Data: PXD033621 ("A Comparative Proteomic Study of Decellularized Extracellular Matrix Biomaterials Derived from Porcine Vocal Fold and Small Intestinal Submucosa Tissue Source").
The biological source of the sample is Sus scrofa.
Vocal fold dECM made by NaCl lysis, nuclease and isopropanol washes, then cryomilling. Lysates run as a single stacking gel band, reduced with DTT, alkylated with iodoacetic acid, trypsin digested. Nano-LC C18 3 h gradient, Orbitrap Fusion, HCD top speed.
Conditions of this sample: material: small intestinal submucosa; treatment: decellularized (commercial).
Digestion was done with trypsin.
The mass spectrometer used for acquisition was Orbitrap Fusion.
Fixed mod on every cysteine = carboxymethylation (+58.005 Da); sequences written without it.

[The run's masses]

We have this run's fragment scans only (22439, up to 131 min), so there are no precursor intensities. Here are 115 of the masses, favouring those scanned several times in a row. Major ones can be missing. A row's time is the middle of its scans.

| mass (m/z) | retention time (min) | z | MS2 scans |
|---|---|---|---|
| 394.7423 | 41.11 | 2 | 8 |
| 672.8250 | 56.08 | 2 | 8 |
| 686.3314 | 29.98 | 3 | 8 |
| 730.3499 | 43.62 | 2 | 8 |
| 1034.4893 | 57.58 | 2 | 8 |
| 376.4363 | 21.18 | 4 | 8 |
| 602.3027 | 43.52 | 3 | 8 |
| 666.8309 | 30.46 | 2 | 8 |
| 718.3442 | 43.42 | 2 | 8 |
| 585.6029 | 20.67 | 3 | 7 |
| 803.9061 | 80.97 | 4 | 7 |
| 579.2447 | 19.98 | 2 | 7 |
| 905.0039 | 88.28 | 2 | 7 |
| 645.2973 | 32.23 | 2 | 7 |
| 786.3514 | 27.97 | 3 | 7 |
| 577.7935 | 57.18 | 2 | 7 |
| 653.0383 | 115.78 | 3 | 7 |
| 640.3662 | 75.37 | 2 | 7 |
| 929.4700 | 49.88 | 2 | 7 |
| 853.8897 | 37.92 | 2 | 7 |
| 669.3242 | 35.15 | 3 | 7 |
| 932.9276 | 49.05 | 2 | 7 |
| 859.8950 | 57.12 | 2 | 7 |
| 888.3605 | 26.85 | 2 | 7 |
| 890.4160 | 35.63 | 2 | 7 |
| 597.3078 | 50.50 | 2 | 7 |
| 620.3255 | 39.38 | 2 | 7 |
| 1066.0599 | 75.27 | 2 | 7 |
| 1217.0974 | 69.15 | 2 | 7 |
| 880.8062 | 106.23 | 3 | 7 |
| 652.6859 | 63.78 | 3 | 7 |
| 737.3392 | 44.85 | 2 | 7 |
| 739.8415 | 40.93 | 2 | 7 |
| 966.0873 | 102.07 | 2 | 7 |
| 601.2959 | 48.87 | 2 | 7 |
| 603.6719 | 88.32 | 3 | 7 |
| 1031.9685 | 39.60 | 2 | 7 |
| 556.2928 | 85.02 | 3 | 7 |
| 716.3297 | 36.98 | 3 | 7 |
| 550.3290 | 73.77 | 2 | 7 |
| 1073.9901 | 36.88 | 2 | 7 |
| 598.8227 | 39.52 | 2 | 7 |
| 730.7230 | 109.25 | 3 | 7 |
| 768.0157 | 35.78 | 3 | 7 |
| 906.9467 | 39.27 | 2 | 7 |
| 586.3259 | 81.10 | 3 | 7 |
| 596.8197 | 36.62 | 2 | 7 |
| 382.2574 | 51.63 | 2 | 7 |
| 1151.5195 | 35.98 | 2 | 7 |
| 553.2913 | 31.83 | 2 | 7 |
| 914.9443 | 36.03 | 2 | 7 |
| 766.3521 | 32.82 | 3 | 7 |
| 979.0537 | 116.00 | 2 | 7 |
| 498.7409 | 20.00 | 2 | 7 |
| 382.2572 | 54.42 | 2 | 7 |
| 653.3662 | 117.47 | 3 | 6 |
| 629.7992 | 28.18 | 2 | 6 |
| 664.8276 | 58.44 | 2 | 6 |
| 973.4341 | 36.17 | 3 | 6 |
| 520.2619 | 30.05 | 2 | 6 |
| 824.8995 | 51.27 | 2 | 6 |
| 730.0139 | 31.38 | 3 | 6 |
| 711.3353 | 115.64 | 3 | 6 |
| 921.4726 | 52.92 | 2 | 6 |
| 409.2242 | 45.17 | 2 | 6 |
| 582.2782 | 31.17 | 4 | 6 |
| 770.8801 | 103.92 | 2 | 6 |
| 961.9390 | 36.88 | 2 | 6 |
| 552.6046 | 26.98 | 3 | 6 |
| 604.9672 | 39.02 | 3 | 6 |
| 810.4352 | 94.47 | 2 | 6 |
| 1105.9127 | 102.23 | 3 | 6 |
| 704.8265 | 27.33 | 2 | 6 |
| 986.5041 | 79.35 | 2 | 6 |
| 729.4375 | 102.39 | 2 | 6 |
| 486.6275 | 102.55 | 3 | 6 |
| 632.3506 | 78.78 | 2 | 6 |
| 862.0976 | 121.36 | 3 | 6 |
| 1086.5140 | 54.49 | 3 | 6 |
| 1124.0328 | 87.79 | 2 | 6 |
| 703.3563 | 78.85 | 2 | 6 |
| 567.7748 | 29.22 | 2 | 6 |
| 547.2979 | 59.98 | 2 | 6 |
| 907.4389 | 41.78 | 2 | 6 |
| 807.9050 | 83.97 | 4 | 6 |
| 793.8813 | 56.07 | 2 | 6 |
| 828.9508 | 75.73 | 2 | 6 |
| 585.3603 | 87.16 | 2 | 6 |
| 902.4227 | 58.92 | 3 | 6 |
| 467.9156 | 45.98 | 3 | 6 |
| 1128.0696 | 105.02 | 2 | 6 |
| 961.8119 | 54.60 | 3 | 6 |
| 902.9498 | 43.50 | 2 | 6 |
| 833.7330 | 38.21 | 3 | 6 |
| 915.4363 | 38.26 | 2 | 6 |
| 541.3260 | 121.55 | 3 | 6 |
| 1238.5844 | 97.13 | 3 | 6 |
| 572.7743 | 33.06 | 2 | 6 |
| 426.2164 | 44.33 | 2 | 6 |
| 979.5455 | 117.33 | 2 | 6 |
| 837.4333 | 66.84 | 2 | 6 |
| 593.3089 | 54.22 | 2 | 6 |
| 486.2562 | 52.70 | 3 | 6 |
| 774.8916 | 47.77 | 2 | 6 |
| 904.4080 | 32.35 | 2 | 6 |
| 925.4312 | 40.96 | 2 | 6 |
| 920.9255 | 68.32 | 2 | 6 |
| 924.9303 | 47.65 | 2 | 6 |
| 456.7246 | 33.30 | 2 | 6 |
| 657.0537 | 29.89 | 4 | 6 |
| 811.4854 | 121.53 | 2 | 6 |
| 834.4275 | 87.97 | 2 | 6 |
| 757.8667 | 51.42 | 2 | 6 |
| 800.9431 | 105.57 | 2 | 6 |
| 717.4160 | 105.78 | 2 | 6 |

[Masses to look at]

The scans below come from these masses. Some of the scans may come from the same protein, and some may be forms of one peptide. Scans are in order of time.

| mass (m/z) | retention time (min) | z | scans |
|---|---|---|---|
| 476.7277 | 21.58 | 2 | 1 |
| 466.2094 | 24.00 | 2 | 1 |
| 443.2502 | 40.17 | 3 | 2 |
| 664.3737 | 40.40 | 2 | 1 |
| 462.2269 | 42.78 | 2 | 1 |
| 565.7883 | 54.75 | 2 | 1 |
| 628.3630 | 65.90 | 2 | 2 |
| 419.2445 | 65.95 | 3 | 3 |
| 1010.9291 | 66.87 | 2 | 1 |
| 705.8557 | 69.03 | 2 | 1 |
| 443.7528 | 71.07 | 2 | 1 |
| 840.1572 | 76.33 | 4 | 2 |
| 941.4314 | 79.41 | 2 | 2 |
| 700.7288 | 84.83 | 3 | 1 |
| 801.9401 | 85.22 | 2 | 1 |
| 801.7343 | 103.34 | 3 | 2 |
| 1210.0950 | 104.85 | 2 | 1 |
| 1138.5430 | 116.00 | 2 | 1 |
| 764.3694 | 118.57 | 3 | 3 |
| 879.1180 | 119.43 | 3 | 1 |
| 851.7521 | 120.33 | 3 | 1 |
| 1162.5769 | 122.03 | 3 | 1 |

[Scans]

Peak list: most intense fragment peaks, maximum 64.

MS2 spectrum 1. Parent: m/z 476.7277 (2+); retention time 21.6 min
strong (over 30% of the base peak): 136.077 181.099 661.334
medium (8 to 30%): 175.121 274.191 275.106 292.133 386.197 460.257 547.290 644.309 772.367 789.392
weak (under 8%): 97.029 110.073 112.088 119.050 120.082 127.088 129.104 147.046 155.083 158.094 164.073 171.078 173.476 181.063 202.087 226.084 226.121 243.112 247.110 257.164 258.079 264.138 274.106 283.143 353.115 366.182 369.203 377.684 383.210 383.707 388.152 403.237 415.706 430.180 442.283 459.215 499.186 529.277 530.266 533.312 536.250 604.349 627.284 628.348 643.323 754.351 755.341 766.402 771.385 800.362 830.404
Possible peptides:
  YQNSGEVR	0.99
Peak annotations: 112.088 = immonium R-NH3; 136.077 = immonium Y; 158.094 = y1-NH3; 175.121 = y1; 243.112 = internal QN; 257.164 = y2-NH3; 264.138 = a2; 274.106 = internal SGE; 274.191 = y2; 275.106 = b2-NH3; 292.133 = b2; 386.197 = y7-H2O++; 388.152 = internal NSGE; 403.237 = y3; 460.257 = y4; 529.277 = y5-H2O; 530.266 = y5-NH3; 547.290 = y5; 643.323 = y6-H2O; 644.309 = y6-NH3; 661.334 = y6; 771.385 = y7-H2O; 772.367 = y7-NH3; 789.392 = y7

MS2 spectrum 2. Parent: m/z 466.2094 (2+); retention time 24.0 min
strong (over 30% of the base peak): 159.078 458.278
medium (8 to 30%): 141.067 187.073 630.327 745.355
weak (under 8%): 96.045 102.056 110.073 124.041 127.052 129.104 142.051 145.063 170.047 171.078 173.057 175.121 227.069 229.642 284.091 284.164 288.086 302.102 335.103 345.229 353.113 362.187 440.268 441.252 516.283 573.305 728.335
Possible peptides:
  GEDGDP[Oxidation]GIR	0.90
Peak annotations: 102.056 = immonium E; 145.063 = internal DG-CO; 159.078 = a2; 171.078 = internal P[Oxidation]G; 173.057 = internal DG; 175.121 = y1; 187.073 = b2; 229.642 = y4++; 284.091 = b3-H2O; 284.164 = internal P[Oxidation]GI; 288.086 = internal DGD; 302.102 = b3; 345.229 = y3; 440.268 = y4-H2O; 441.252 = y4-NH3; 458.278 = y4; 573.305 = y5; 630.327 = y6; 728.335 = y7-NH3; 745.355 = y7

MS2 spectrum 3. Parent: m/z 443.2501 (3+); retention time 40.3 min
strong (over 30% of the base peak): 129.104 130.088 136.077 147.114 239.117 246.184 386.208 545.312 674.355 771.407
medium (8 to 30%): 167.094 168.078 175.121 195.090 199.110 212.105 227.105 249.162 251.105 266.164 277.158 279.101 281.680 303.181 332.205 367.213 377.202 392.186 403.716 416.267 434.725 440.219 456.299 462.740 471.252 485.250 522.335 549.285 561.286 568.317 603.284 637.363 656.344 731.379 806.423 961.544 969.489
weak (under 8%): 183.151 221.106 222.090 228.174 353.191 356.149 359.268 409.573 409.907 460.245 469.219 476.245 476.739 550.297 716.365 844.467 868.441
Possible peptides:
  THKPNLDYIVK	0.99
Peak annotations: 129.104 = y1-H2O; 130.088 = y1-NH3; 136.077 = immonium Y; 147.114 = y1; 212.105 = internal PN; 221.106 = b2-H2O; 228.174 = y2-H2O; 239.117 = b2; 246.184 = y2; 249.162 = internal YI-CO; 251.105 = internal DY-CO; 266.164 = internal HK; 277.158 = internal YI; 279.101 = internal DY; 359.268 = y3; 367.213 = b3; 392.186 = internal LDY; 403.716 = b7++; 409.573 = y10+++; 409.907 = y10+++ iso1; 440.219 = internal PNLD; 476.245 = b8-H2O++; 476.739 = b8-NH3++; 485.250 = b8++; 522.335 = y4; 561.286 = b5-NH3; 603.284 = internal PNLDY; 637.363 = y5; 716.365 = internal PNLDYI; 806.423 = b7; 961.544 = y8; 969.489 = b8

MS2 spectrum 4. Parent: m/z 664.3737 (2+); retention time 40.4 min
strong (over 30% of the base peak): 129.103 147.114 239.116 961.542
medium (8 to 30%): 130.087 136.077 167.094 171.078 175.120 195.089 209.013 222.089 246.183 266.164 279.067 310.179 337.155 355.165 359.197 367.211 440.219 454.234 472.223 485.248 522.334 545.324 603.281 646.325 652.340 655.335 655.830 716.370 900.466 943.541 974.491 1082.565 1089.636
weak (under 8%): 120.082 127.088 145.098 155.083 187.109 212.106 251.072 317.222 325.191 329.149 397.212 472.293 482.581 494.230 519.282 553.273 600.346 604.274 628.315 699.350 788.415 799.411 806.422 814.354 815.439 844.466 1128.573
The same neutral mass as scan 3, in a different charge state and at about the same time. Recurring here: that scan's b2, b3, b7, b8++, y1, y2, y4 and y8.
Possible peptides:
  THKPNLDYIVK	0.99
Peak annotations: 129.103 = y1-H2O; 130.087 = y1-NH3; 136.077 = immonium Y; 147.114 = y1; 212.106 = internal PN; 239.116 = b2; 246.183 = y2; 266.164 = internal HK; 310.179 = y5-H2O++; 325.191 = internal PNL; 367.211 = b3; 440.219 = internal PNLD; 485.248 = b8++; 522.334 = y4; 545.324 = y9++; 603.281 = internal PNLDY; 716.370 = internal PNLDYI; 788.415 = b7-H2O; 806.422 = b7; 943.541 = y8-H2O; 961.542 = y8; 1082.565 = b9; 1089.636 = y9

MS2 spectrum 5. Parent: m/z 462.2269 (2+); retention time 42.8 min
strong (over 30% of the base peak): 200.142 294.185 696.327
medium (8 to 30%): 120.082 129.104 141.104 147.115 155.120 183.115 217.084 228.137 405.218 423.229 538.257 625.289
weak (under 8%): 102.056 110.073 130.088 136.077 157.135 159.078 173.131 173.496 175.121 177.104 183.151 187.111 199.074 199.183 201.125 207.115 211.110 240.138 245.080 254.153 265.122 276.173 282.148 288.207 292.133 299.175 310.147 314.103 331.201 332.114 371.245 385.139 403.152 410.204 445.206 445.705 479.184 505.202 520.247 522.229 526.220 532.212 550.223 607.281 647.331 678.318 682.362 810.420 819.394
Possible peptides:
  NIASDEFK	0.99
Peak annotations: 102.056 = immonium E; 120.082 = immonium F; 129.104 = y1-H2O; 130.088 = y1-NH3; 147.115 = y1; 159.078 = internal AS; 200.142 = a2; 211.110 = b2-NH3; 217.084 = internal DE-CO; 228.137 = b2; 245.080 = internal DE; 276.173 = y2-H2O; 282.148 = b3-NH3; 294.185 = y2; 299.175 = b3; 314.103 = internal SDE-H2O; 332.114 = internal SDE; 403.152 = internal ASDE; 405.218 = y3-H2O; 423.229 = y3; 479.184 = internal SDEF; 520.247 = y4-H2O; 538.257 = y4; 607.281 = y5-H2O; 625.289 = y5; 678.318 = y6-H2O; 696.327 = y6

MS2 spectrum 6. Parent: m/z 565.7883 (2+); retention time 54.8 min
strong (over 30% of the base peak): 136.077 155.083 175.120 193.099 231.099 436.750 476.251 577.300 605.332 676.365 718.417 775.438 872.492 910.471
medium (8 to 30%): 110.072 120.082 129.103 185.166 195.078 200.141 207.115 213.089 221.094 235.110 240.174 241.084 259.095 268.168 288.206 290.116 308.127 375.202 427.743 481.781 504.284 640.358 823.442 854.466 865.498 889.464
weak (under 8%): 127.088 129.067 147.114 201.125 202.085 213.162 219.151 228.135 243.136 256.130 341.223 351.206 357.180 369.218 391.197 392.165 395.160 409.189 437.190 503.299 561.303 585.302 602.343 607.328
Possible peptides:
  EEPGLTSELR	0.99
Peak annotations: 127.088 = internal PG-CO; 155.083 = internal PG; 175.120 = y1; 231.099 = a2; 241.084 = b2-H2O; 243.136 = internal EL; 259.095 = b2; 268.168 = internal PGL; 288.206 = y2; 369.218 = internal PGLT; 395.160 = b4-H2O; 427.743 = y8-H2O++; 436.750 = y8++; 504.284 = y4; 605.332 = y5; 718.417 = y6; 775.438 = y7; 872.492 = y8
Apparently also in the isolation window: GYSFVTTAER [z=2] - 221.094 = b2; 308.127 = b3; 375.202 = y3; 476.251 = y4; 577.300 = y5; 676.365 = y6; 823.442 = y7; 910.471 = y8

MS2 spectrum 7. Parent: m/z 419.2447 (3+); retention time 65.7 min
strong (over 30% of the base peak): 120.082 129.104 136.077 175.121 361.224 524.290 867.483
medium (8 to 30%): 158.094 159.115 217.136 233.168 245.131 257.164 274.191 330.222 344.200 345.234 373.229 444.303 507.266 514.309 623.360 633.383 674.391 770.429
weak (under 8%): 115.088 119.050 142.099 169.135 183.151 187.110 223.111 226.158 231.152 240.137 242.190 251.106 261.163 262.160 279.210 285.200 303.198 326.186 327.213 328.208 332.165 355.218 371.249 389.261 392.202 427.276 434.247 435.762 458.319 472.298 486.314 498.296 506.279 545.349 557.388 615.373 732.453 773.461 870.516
Possible peptides:
  FLKPFVYSVR	0.99
Peak annotations: 120.082 = immonium F; 136.077 = immonium Y; 158.094 = y1-NH3; 159.115 = internal SV-CO; 175.121 = y1; 187.110 = internal SV; 217.136 = internal PF-CO; 223.111 = internal YS-CO; 226.158 = internal KP; 233.168 = a2; 242.190 = internal LK; 245.131 = internal PF; 251.106 = internal YS; 257.164 = y2-NH3; 261.163 = b2; 274.191 = y2; 344.200 = y3-NH3; 361.224 = y3; 371.249 = b3-H2O; 373.229 = internal KPF; 389.261 = b3; 434.247 = y7++; 458.319 = a4; 472.298 = internal KPFV; 486.314 = b4; 498.296 = y8++; 506.279 = y4-H2O; 507.266 = y4-NH3; 524.290 = y4; 615.373 = b5-H2O; 623.360 = y5; 633.383 = b5; 732.453 = b6; 770.429 = y6; 867.483 = y7

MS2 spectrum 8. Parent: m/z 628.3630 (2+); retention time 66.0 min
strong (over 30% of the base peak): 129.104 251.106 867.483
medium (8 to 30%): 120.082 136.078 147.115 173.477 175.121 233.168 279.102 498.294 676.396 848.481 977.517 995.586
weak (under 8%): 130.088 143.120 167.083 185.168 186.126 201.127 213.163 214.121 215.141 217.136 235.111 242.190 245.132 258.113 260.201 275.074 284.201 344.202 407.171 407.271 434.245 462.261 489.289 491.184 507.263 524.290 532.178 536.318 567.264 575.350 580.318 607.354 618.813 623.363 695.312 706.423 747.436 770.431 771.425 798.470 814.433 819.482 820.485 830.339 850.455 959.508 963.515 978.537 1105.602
Same neutral mass as scan 7, at another charge and at about the same time. Shared peaks include that scan's y1, y4, y5, y6, y7, y7++ and y8++.
Possible peptides:
  FLKPFVYSVR	0.99
Peak annotations: 120.082 = immonium F; 136.078 = immonium Y; 175.121 = y1; 233.168 = a2; 344.202 = y3-NH3; 434.245 = y7++; 489.289 = y8-H2O++; 498.294 = y8++; 507.263 = y4-NH3; 524.290 = y4; 623.363 = y5; 770.431 = y6; 850.455 = y7-NH3; 867.483 = y7; 995.586 = y8
Apparently also in the isolation window: DYETATLSDIK [z=2] - 147.115 = y1; 260.201 = y2; 279.102 = b2; 462.261 = y4; 575.350 = y5; 676.396 = y6; 747.436 = y7; 848.481 = y8

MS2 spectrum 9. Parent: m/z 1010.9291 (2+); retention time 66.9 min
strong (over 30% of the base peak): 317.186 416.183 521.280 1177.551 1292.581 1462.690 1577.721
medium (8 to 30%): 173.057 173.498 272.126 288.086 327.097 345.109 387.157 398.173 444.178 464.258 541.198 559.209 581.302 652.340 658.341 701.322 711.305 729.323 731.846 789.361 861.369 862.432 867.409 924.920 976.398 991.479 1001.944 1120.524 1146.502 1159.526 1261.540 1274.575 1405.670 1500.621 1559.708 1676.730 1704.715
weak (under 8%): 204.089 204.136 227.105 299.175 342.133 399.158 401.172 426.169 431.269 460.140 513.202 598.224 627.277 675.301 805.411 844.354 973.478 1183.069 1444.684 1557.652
Possible peptides:
  GDDGVDGLDGEEGFHGFP[Oxidation]GK	0.90
Peak annotations: 173.057 = b2; 204.136 = y2; 272.126 = internal DGV; 288.086 = b3; 299.175 = y3-H2O; 317.186 = y3; 327.097 = b4-H2O; 345.109 = b4; 387.157 = internal DDGV; 401.172 = internal DGLD; 416.183 = a5; 426.169 = b5-H2O; 444.178 = b5; 464.258 = y4; 521.280 = y5; 541.198 = b6-H2O; 559.209 = b6; 598.224 = b7-H2O; 658.341 = y6; 701.322 = a8; 711.305 = b8-H2O; 729.323 = b8; 731.846 = y14++; 789.361 = y15++; 805.411 = y7; 844.354 = b9; 862.432 = y8; 867.409 = y17++; 924.920 = y18++; 973.478 = y9-H2O; 991.479 = y9; 1001.944 = parent-H2O++; 1120.524 = y10; 1159.526 = y11-H2O; 1177.551 = y11; 1274.575 = y12-H2O; 1292.581 = y12; 1405.670 = y13; 1444.684 = y14-H2O; 1462.690 = y14; 1500.621 = b15; 1557.652 = b16; 1559.708 = y15-H2O; 1577.721 = y15; 1704.715 = b17

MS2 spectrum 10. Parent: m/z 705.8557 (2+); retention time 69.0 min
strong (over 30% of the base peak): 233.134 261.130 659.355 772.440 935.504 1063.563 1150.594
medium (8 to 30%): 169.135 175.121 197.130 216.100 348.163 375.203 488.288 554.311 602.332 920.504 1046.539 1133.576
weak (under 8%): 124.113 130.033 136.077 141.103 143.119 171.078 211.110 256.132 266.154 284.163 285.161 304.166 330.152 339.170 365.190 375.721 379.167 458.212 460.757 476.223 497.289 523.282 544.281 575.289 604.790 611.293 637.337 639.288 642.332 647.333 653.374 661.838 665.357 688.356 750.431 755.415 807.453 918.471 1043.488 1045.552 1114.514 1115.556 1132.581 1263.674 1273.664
Possible peptides:
  M[Oxidation]LSQYLGNIAER	0.99
Peak annotations: 136.077 = immonium Y; 175.121 = y1; 197.130 = b2-CH4SO; 216.100 = internal SQ; 233.134 = a2; 261.130 = b2; 284.163 = b3-CH4SO; 285.161 = internal LGN; 304.166 = y2; 330.152 = b3-H2O; 348.163 = b3; 375.203 = y3; 379.167 = internal SQY; 458.212 = b4-H2O; 476.223 = b4; 488.288 = y4; 523.282 = y9-H2O++; 575.289 = b5-CH4SO; 602.332 = y5; 611.293 = a5; 639.288 = b5; 642.332 = y6-NH3; 659.355 = y6; 755.415 = y7-NH3; 772.440 = y7; 918.471 = y8-NH3; 935.504 = y8; 1045.552 = y9-H2O; 1046.539 = y9-NH3; 1063.563 = y9; 1132.581 = y10-H2O; 1133.576 = y10-NH3; 1150.594 = y10; 1263.674 = y11

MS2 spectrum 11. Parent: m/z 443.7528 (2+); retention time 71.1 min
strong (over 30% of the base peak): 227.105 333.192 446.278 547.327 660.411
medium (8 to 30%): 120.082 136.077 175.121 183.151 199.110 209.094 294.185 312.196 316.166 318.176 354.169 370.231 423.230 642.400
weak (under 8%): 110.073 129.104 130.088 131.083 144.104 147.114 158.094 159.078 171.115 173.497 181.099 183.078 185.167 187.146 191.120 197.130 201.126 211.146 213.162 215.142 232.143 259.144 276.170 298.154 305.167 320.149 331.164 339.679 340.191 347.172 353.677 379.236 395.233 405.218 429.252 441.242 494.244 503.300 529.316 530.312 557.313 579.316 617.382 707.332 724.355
Possible peptides:
  [Formyl]-TPLTIGTR	0.85
Peak annotations: 131.083 = internal GT-CO; 158.094 = y1-NH3; 159.078 = internal GT; 171.115 = internal IG; 175.121 = y1; 183.151 = internal PL-CO; 187.146 = internal LT-CO; 197.130 = internal LT-H2O; 199.110 = a2; 209.094 = b2-H2O; 211.146 = internal PL; 215.142 = internal LT; 227.105 = b2; 259.144 = y2-NH3; 276.170 = y2; 312.196 = a3; 316.166 = y3-NH3; 333.192 = y3; 340.191 = b3; 370.231 = y7-H2O++; 379.236 = y7++; 423.230 = b4-H2O; 429.252 = y4-NH3; 441.242 = b4; 446.278 = y4; 529.316 = y5-H2O; 547.327 = y5; 642.400 = y6-H2O; 660.411 = y6

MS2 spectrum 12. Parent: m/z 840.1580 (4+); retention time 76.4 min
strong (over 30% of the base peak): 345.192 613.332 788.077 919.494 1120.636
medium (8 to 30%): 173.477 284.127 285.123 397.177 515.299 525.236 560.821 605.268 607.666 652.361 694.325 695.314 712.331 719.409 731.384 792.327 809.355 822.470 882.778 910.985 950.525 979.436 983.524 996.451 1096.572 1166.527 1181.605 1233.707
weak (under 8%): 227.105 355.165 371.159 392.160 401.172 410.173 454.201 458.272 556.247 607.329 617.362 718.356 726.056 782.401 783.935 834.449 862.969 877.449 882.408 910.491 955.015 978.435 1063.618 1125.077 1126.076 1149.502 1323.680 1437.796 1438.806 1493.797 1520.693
Possible peptides:
  GVQGPSGEP[Oxidation]GNP[Oxidation]GPEGAP[Oxidation]GTEGFIGLQGLHGLP[Oxidation]GR	0.70
Peak annotations: 227.105 = internal PE; 284.127 = internal GPE; 285.123 = internal P[Oxidation]GN; 345.192 = y3; 355.165 = internal PEGA; 371.159 = internal PSGE; 397.177 = internal P[Oxidation]GPE; 401.172 = internal P[Oxidation]GTE; 454.201 = internal P[Oxidation]GPEG; 458.272 = y4; 515.299 = y5; 525.236 = internal P[Oxidation]GPEGA; 560.821 = y11++; 605.268 = internal P[Oxidation]GTEGF; 613.332 = y18+++; 617.362 = y12++; 652.361 = y6; 694.325 = b8-H2O; 695.314 = b8-NH3; 712.331 = b8; 719.409 = y14++; 731.384 = y22+++; 783.935 = y15++; 788.077 = y24+++; 822.470 = y8; 834.449 = y16++; 862.969 = y17++; 882.408 = b10; 882.778 = y27+++; 910.491 = y18-H2O++; 910.985 = y18-NH3++; 919.494 = y18++; 950.525 = y9; 955.015 = y19++; 978.435 = b11-H2O; 979.436 = b11-NH3; 983.524 = y20++; 996.451 = b11; 1063.618 = y10; 1096.572 = y22++; 1120.636 = y11; 1125.077 = y23++; 1149.502 = b13-NH3; 1166.527 = b13; 1181.605 = y24++; 1233.707 = y12; 1323.680 = y27++; 1437.796 = y14; 1438.806 = y14 iso1; 1520.693 = b17

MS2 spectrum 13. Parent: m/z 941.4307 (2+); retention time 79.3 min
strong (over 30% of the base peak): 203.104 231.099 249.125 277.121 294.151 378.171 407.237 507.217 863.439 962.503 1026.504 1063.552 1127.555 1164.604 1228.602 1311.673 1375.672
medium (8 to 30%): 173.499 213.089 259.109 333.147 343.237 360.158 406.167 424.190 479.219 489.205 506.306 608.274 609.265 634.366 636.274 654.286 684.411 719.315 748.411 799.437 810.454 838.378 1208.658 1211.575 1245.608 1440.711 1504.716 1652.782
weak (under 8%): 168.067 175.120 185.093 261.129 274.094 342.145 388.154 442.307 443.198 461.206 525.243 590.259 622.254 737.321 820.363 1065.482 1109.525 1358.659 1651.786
Possible peptides:
  TEFEFTTYDNQVLM[Oxidation]K	0.99
Peak annotations: 203.104 = a2; 213.089 = b2-H2O; 231.099 = b2; 249.125 = internal FT; 259.109 = internal EF-H2O; 261.129 = internal LM[Oxidation]; 277.121 = internal EF; 294.151 = y2; 343.237 = y3-CH4SO; 360.158 = b3-H2O; 378.171 = b3; 388.154 = internal EFE-H2O; 406.167 = internal EFE; 407.237 = y3; 424.190 = internal FEF; 442.307 = y4-CH4SO; 479.219 = a4; 489.205 = b4-H2O; 506.306 = y4; 507.217 = b4; 525.243 = internal FEFT; 634.366 = y5; 636.274 = b5-H2O; 654.286 = b5; 684.411 = y6-CH4SO; 737.321 = b6-H2O; 748.411 = y6; 799.437 = y7-CH4SO; 838.378 = b7-H2O; 863.439 = y7; 962.503 = y8-CH4SO; 1026.504 = y8; 1063.552 = y9-CH4SO; 1127.555 = y9; 1164.604 = y10-CH4SO; 1211.575 = y10-NH3; 1228.602 = y10; 1311.673 = y11-CH4SO; 1375.672 = y11; 1440.711 = y12-CH4SO; 1504.716 = y12; 1651.786 = y13; 1652.782 = y13 iso1

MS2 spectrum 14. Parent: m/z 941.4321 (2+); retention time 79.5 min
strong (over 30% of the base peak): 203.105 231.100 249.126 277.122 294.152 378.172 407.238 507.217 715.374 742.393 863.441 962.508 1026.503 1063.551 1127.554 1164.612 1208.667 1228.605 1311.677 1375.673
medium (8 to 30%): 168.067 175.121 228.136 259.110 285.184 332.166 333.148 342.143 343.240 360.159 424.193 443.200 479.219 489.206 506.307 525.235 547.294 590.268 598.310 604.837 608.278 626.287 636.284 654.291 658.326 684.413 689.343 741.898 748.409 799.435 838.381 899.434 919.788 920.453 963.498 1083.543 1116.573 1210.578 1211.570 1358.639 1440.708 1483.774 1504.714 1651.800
Same precursor as scan 13 and at about the same time. The peaks in common include scan 13's y6, y7, y8, y9, y10, y11, y12 and y13.
Possible peptides:
  TEFEFTTYDNQVLM[Oxidation]K	0.99
Peak annotations: 203.105 = a2; 228.136 = internal QV; 231.100 = b2; 249.126 = internal FT; 277.122 = y2-NH3; 294.152 = y2; 343.240 = y3-CH4SO; 360.159 = b3-H2O; 378.172 = b3; 407.238 = y3; 424.193 = internal FEF; 479.219 = a4; 489.206 = b4-H2O; 506.307 = y4; 507.217 = b4; 626.287 = a5; 654.291 = b5; 684.413 = y6-CH4SO; 748.409 = y6; 799.435 = y7-CH4SO; 838.381 = b7-H2O; 863.441 = y7; 962.508 = y8-CH4SO; 1026.503 = y8; 1063.551 = y9-CH4SO; 1127.554 = y9; 1164.612 = y10-CH4SO; 1210.578 = y10-H2O; 1211.570 = y10-NH3; 1228.605 = y10; 1311.677 = y11-CH4SO; 1358.639 = y11-NH3; 1375.673 = y11; 1504.714 = y12; 1651.800 = y13

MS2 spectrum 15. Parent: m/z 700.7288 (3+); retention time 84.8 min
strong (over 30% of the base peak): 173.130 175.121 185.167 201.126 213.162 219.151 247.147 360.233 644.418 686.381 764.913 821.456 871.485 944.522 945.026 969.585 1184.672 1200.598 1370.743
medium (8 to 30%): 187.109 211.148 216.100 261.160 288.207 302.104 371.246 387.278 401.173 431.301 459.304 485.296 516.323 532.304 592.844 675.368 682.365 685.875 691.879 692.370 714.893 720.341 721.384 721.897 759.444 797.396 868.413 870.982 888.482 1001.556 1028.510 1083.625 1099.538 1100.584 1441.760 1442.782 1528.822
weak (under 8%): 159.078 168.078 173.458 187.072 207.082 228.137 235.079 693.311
Possible peptides:
  VIFVISAGETNPLDKEVLR	0.99
Peak annotations: 159.078 = internal SA; 173.130 = internal IS-CO; 175.121 = y1; 185.167 = a2; 187.072 = internal GE; 201.126 = internal IS; 211.148 = internal PL; 213.162 = b2; 216.100 = internal TN; 219.151 = internal FV-CO; 247.147 = internal FV; 288.207 = y2; 360.233 = b3; 387.278 = y3; 459.304 = b4; 485.296 = y8++; 516.323 = y4; 592.844 = y10++; 644.418 = y5; 685.875 = y12++; 686.381 = y12++ iso1; 759.444 = y6; 764.913 = y14++; 821.456 = y15++; 870.982 = y16++; 871.485 = y16++ iso1; 944.522 = y17++; 945.026 = y17++ iso1; 969.585 = y8; 1083.625 = y9; 1184.672 = y10; 1370.743 = y12; 1528.822 = y14

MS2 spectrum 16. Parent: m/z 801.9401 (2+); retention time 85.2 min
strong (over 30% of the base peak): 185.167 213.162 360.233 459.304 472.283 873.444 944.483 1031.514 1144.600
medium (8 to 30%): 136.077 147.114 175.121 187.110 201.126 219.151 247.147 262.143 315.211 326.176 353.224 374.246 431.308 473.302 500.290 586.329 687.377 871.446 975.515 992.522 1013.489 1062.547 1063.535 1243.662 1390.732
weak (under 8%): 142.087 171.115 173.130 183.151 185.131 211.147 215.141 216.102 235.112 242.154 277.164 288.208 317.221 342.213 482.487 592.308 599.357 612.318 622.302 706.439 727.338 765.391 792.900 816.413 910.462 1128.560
Compared with scan 15, the neutral mass is about 497.30 Da lighter. Shared peaks include scan 15's b2, b3 and b4. Moved by the same mass: that scan's y5 to 147.114 (y1 here), y6 to 262.143 (y2 here), y8 to 472.283 (y4 here), y9 to 586.329 (y5 here), y10 to 687.377 (y6 here).
Possible peptides:
  VIFVISAGETNPLDK	0.99
Peak annotations: 147.114 = y1; 173.130 = internal IS-CO; 183.151 = internal PL-CO; 185.167 = a2; 201.126 = internal IS; 211.147 = internal PL; 213.162 = b2; 216.102 = internal TN; 219.151 = internal FV-CO; 247.147 = internal FV; 262.143 = y2; 326.176 = internal PLD; 360.233 = b3; 431.308 = a4; 459.304 = b4; 472.283 = y4; 586.329 = y5; 687.377 = y6; 816.413 = y7; 873.444 = y8; 944.483 = y9; 1031.514 = y10; 1144.600 = y11; 1243.662 = y12; 1390.732 = y13

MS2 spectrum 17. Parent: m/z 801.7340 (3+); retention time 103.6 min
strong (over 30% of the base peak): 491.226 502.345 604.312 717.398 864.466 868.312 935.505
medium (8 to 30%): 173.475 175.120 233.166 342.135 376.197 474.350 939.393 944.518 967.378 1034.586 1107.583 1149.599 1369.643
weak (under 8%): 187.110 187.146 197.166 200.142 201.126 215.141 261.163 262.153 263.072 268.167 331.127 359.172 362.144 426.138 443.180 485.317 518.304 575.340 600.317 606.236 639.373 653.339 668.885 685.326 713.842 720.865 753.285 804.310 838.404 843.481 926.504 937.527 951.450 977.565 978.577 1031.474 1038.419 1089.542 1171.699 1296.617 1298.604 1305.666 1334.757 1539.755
Possible peptides:
  KIFLPEDTYM[Oxidation]DVAFLLDNSR	0.99
Peak annotations: 175.120 = y1; 233.166 = internal IF-CO; 261.163 = internal IF; 262.153 = y2; 263.072 = internal M[Oxidation]D; 342.135 = internal PED; 359.172 = y3-NH3; 362.144 = internal M[Oxidation]DV; 376.197 = y3; 426.138 = internal YM[Oxidation]D; 443.180 = internal PEDT; 474.350 = a4; 485.317 = b4-NH3; 491.226 = y4; 502.345 = b4; 604.312 = y5; 685.326 = b11++; 717.398 = y6; 753.285 = internal PEDTYM[Oxidation]; 864.466 = y7; 926.504 = b8-H2O; 935.505 = y8; 944.518 = b8; 951.450 = y16++; 1107.583 = b9; 1149.599 = y10; 1369.643 = b11; 1539.755 = b13

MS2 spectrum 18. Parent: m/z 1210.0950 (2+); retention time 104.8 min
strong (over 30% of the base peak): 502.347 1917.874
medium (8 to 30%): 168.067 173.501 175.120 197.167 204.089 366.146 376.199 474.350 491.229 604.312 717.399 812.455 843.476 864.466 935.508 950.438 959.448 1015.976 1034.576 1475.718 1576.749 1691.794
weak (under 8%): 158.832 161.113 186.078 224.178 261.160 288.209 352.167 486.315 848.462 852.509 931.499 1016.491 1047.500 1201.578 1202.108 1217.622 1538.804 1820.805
Against scan 17, the neutral mass is about 16.00 Da heavier. The peaks in common include scan 17's b4, y1, y3, y4, y5, y6, y7 and y8. Shifted by that mass, divided by the ion's charge: scan 17's y16++ to 959.448.
Possible peptides:
  KIFLPEDTYM[Dioxidation]DVAFLLDNSR	0.85
Peak annotations: 175.120 = y1; 224.178 = b2-H2O; 376.199 = y3; 474.350 = a4; 491.229 = y4; 502.347 = b4; 604.312 = y5; 717.399 = y6; 843.476 = b7; 864.466 = y7; 935.508 = y8; 950.438 = y16-H2O++; 959.448 = y16++; 1015.976 = y17++; 1034.576 = y9; 1475.718 = y12; 1576.749 = y13; 1691.794 = y14; 1820.805 = y15; 1917.874 = y16

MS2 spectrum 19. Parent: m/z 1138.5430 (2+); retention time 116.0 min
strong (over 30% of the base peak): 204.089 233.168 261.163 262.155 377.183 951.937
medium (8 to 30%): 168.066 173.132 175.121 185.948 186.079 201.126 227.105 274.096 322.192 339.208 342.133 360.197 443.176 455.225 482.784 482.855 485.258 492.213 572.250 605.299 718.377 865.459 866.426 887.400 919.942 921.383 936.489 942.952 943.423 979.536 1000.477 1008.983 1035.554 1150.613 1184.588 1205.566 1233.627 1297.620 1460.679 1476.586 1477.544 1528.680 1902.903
Possible peptides:
  IFLPEDTYM[Oxidation]DVAFLLDN[Deamidated]SR	0.99
Peak annotations: 175.121 = y1; 227.105 = internal PE; 233.168 = a2; 261.163 = b2; 262.155 = y2; 342.133 = internal PED; 377.183 = y3; 492.213 = y4; 605.299 = y5; 718.377 = y6; 865.459 = y7; 919.942 = y16-CH4SO++; 936.489 = y8; 943.423 = y16-NH3++; 951.937 = y16++; 1035.554 = y9; 1233.627 = y11-CH4SO; 1297.620 = y11; 1460.679 = y12

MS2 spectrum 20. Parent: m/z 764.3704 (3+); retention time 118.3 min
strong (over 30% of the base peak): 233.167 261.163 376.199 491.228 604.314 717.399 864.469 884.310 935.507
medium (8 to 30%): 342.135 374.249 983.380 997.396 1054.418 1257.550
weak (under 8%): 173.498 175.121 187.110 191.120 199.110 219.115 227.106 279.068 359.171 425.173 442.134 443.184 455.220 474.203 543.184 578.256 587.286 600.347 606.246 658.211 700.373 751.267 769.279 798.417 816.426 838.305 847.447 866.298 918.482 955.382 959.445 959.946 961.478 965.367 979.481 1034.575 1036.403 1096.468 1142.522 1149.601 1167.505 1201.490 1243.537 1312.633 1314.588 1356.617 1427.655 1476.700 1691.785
Compared with scan 18, the neutral mass is about 128.09 Da lighter. Recurring here: that scan's y4, y5, y6, y7, y8, y9, y14 and y16++.
Possible peptides:
  IFLPEDTYM[Dioxidation]DVAFLLDNSR	0.90
Peak annotations: 175.121 = y1; 191.120 = internal AF-CO; 199.110 = internal PE-CO; 219.115 = internal AF; 227.106 = internal PE; 233.167 = a2; 261.163 = b2; 279.068 = internal M[Dioxidation]D; 342.135 = internal PED; 359.171 = y3-NH3; 374.249 = b3; 376.199 = y3; 442.134 = internal YM[Dioxidation]D; 443.184 = internal PEDT; 455.220 = internal LPED; 474.203 = y4-NH3; 491.228 = y4; 543.184 = internal DTYM[Dioxidation]; 587.286 = y5-NH3; 600.347 = b5; 604.314 = y5; 606.246 = internal PEDTY; 700.373 = y6-NH3; 717.399 = y6; 769.279 = internal PEDTYM[Dioxidation]; 798.417 = b7-H2O; 816.426 = b7; 847.447 = y7-NH3; 864.469 = y7; 918.482 = y8-NH3; 935.507 = y8; 959.445 = y16++; 959.946 = y16++ iso1; 961.478 = b8-H2O; 979.481 = b8; 1034.575 = y9; 1142.522 = b9; 1149.601 = y10; 1257.550 = b10; 1312.633 = y11; 1356.617 = b11; 1427.655 = b12; 1691.785 = y14

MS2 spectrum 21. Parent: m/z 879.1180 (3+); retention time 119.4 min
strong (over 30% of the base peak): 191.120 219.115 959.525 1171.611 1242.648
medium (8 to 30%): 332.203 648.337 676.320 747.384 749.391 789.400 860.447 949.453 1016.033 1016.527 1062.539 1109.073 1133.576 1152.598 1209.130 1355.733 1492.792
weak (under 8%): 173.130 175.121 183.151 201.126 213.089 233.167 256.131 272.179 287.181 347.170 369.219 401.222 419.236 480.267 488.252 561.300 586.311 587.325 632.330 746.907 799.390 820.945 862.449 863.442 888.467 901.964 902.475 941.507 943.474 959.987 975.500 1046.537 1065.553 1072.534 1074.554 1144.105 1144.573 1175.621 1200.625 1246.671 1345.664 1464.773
Possible peptides:
  AFISSVLDYFHLAPDPLTSTLGDR	0.99
Peak annotations: 173.130 = internal IS-CO; 175.121 = y1; 191.120 = a2; 201.126 = internal IS; 213.089 = internal PD; 219.115 = b2; 332.203 = b3; 347.170 = y3; 401.222 = b4-H2O; 419.236 = b4; 480.267 = y9++; 488.252 = b5-H2O; 561.300 = y5; 586.311 = y11++; 587.325 = b6-H2O; 648.337 = y6; 746.907 = y14++; 749.391 = y7; 901.964 = y16++; 941.507 = y9-H2O; 959.525 = y9; 1016.033 = y18++; 1016.527 = y18++ iso1; 1065.553 = y19++; 1074.554 = y10; 1109.073 = y20++; 1152.598 = y21++; 1171.611 = y11; 1200.625 = y22-NH3++; 1209.130 = y22++; 1242.648 = y12; 1355.733 = y13; 1464.773 = b13; 1492.792 = y14

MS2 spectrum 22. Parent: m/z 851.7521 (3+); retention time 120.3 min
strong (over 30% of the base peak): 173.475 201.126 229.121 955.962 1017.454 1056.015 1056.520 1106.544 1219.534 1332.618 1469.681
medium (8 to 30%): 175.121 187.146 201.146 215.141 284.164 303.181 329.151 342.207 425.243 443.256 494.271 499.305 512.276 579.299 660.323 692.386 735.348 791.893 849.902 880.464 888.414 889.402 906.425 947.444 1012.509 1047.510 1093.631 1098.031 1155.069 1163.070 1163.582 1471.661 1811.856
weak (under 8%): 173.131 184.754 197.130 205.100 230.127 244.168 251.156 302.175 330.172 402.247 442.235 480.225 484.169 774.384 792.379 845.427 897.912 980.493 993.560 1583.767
Possible peptides:
  DIITSIVNDLHIW[Oxidation]ENNCPVGAR	0.90
Peak annotations: 175.121 = y1; 187.146 = internal IT-CO; 197.130 = internal PV; 201.126 = a2; 215.141 = internal IT; 229.121 = b2; 251.156 = internal LH; 284.164 = internal ITS-H2O; 302.175 = internal ITS; 303.181 = y3; 329.151 = internal VND; 342.207 = b3; 402.247 = y4; 425.243 = b4-H2O; 442.235 = internal IVND; 443.256 = b4; 480.225 = internal NDLH; 499.305 = y5; 512.276 = b5-H2O; 660.323 = y6; 735.348 = y12++; 791.893 = y13++; 888.414 = y8; 897.912 = y15-NH3++; 906.425 = y15++; 947.444 = y16-NH3++; 955.962 = y16++; 1012.509 = y17++; 1017.454 = y9; 1047.510 = y18-NH3++; 1056.015 = y18++; 1056.520 = y18++ iso1; 1098.031 = y19-NH3++; 1106.544 = y19++; 1163.070 = y20++; 1219.534 = y10; 1332.618 = y11; 1469.681 = y12; 1811.856 = y15

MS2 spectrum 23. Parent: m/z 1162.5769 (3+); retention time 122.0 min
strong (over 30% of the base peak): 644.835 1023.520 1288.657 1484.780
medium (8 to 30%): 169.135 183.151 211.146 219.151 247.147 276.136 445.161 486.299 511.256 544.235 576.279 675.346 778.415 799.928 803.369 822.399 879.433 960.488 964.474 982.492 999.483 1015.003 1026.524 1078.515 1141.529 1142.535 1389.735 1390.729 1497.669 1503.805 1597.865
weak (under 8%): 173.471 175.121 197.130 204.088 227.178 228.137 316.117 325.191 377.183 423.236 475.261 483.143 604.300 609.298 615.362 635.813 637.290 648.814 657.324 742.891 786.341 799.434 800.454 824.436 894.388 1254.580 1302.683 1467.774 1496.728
Possible peptides:
  VFLDEAFGFDNTGTFQVLPVPLNGEYEPLEK	0.90
Peak annotations: 169.135 = internal PV-CO; 183.151 = internal LP-CO; 197.130 = internal PV; 211.146 = internal LP; 219.151 = a2; 228.137 = internal QV; 247.147 = b2; 276.136 = internal FQ; 316.117 = internal DEA; 325.191 = internal PLN; 377.183 = internal TFQ; 475.261 = b4; 486.299 = y4; 511.256 = internal PLNGE; 604.300 = b5; 644.835 = y11++; 657.324 = b6-H2O; 675.346 = b6; 742.891 = y13++; 778.415 = y6; 799.434 = y14++; 799.928 = y14++ iso1; 822.399 = b7; 879.433 = b8; 964.474 = y8; 1078.515 = y9; 1141.529 = b10; 1142.535 = b10 iso1; 1288.657 = y11; 1467.774 = y13-NH3; 1484.780 = y13; 1497.669 = b14-NH3; 1597.865 = y14

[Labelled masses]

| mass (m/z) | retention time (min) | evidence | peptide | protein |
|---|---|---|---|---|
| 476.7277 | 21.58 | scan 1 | YQNSGEVR | COL6A5 |
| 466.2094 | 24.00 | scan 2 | GEDGDP[Oxidation]GIR | COL6A5 |
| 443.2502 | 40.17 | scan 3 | THKPNLDYIVK | COL6A5 |
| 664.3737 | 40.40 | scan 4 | THKPNLDYIVK | COL6A5 |
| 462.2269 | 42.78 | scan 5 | NIASDEFK | COL6A5 |
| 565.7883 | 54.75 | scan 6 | EEPGLTSELR | COL6A5 |
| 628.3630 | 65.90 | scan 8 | FLKPFVYSVR | COL6A5 |
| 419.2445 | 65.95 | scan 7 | FLKPFVYSVR | COL6A5 |
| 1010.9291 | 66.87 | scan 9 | GDDGVDGLDGEEGFHGFP[Oxidation]GK | COL6A5 |
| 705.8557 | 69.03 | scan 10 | M[Oxidation]LSQYLGNIAER | COL6A5 |
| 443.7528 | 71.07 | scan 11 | [Formyl]-TPLTIGTR | COL6A5 |
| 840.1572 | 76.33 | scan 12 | GVQGPSGEP[Oxidation]GNP[Oxidation]GPEGAP[Oxidation]GTEGFIGLQGLHGLP[Oxidation]GR (uncertain) | COL6A5, if the peptide is right |
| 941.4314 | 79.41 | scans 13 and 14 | TEFEFTTYDNQVLM[Oxidation]K | COL6A5 |
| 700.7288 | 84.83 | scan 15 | VIFVISAGETNPLDKEVLR | COL6A5 |
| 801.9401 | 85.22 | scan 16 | VIFVISAGETNPLDK | COL6A5 |
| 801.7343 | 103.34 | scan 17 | KIFLPEDTYM[Oxidation]DVAFLLDNSR | COL6A5 |
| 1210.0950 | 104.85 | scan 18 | KIFLPEDTYM[Dioxidation]DVAFLLDNSR | COL6A5 |
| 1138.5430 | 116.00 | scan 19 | IFLPEDTYM[Oxidation]DVAFLLDN[Deamidated]SR | COL6A5 |
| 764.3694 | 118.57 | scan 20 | IFLPEDTYM[Dioxidation]DVAFLLDNSR | COL6A5 |
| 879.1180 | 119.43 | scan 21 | AFISSVLDYFHLAPDPLTSTLGDR | COL6A5 |
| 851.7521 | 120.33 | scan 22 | DIITSIVNDLHIW[Oxidation]ENNCPVGAR | COL6A5 |
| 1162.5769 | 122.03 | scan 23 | VFLDEAFGFDNTGTFQVLPVPLNGEYEPLEK | COL6A5 |

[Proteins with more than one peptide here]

- Scans 1, 2, 3, 4, 5, 6, 7, 8, 9, 10, 11, 13, 14, 15, 16, 17, 18, 19, 20, 21, 22 and 23: 17 peptides of Collagen alpha-5(VI) chain (COL6A5, A0A8D1H7U8). These scans cover residues 1354-1361, 1366-1377, 1415-1423, 1457-1476, 1772-1793, 1827-1834, 1898-1928, 1947-1974, 2020-2034, 2134-2154, 2262-2271, 2302-2325 and 2400-2418 of its 2593 residues. Scan 12 may belong here too.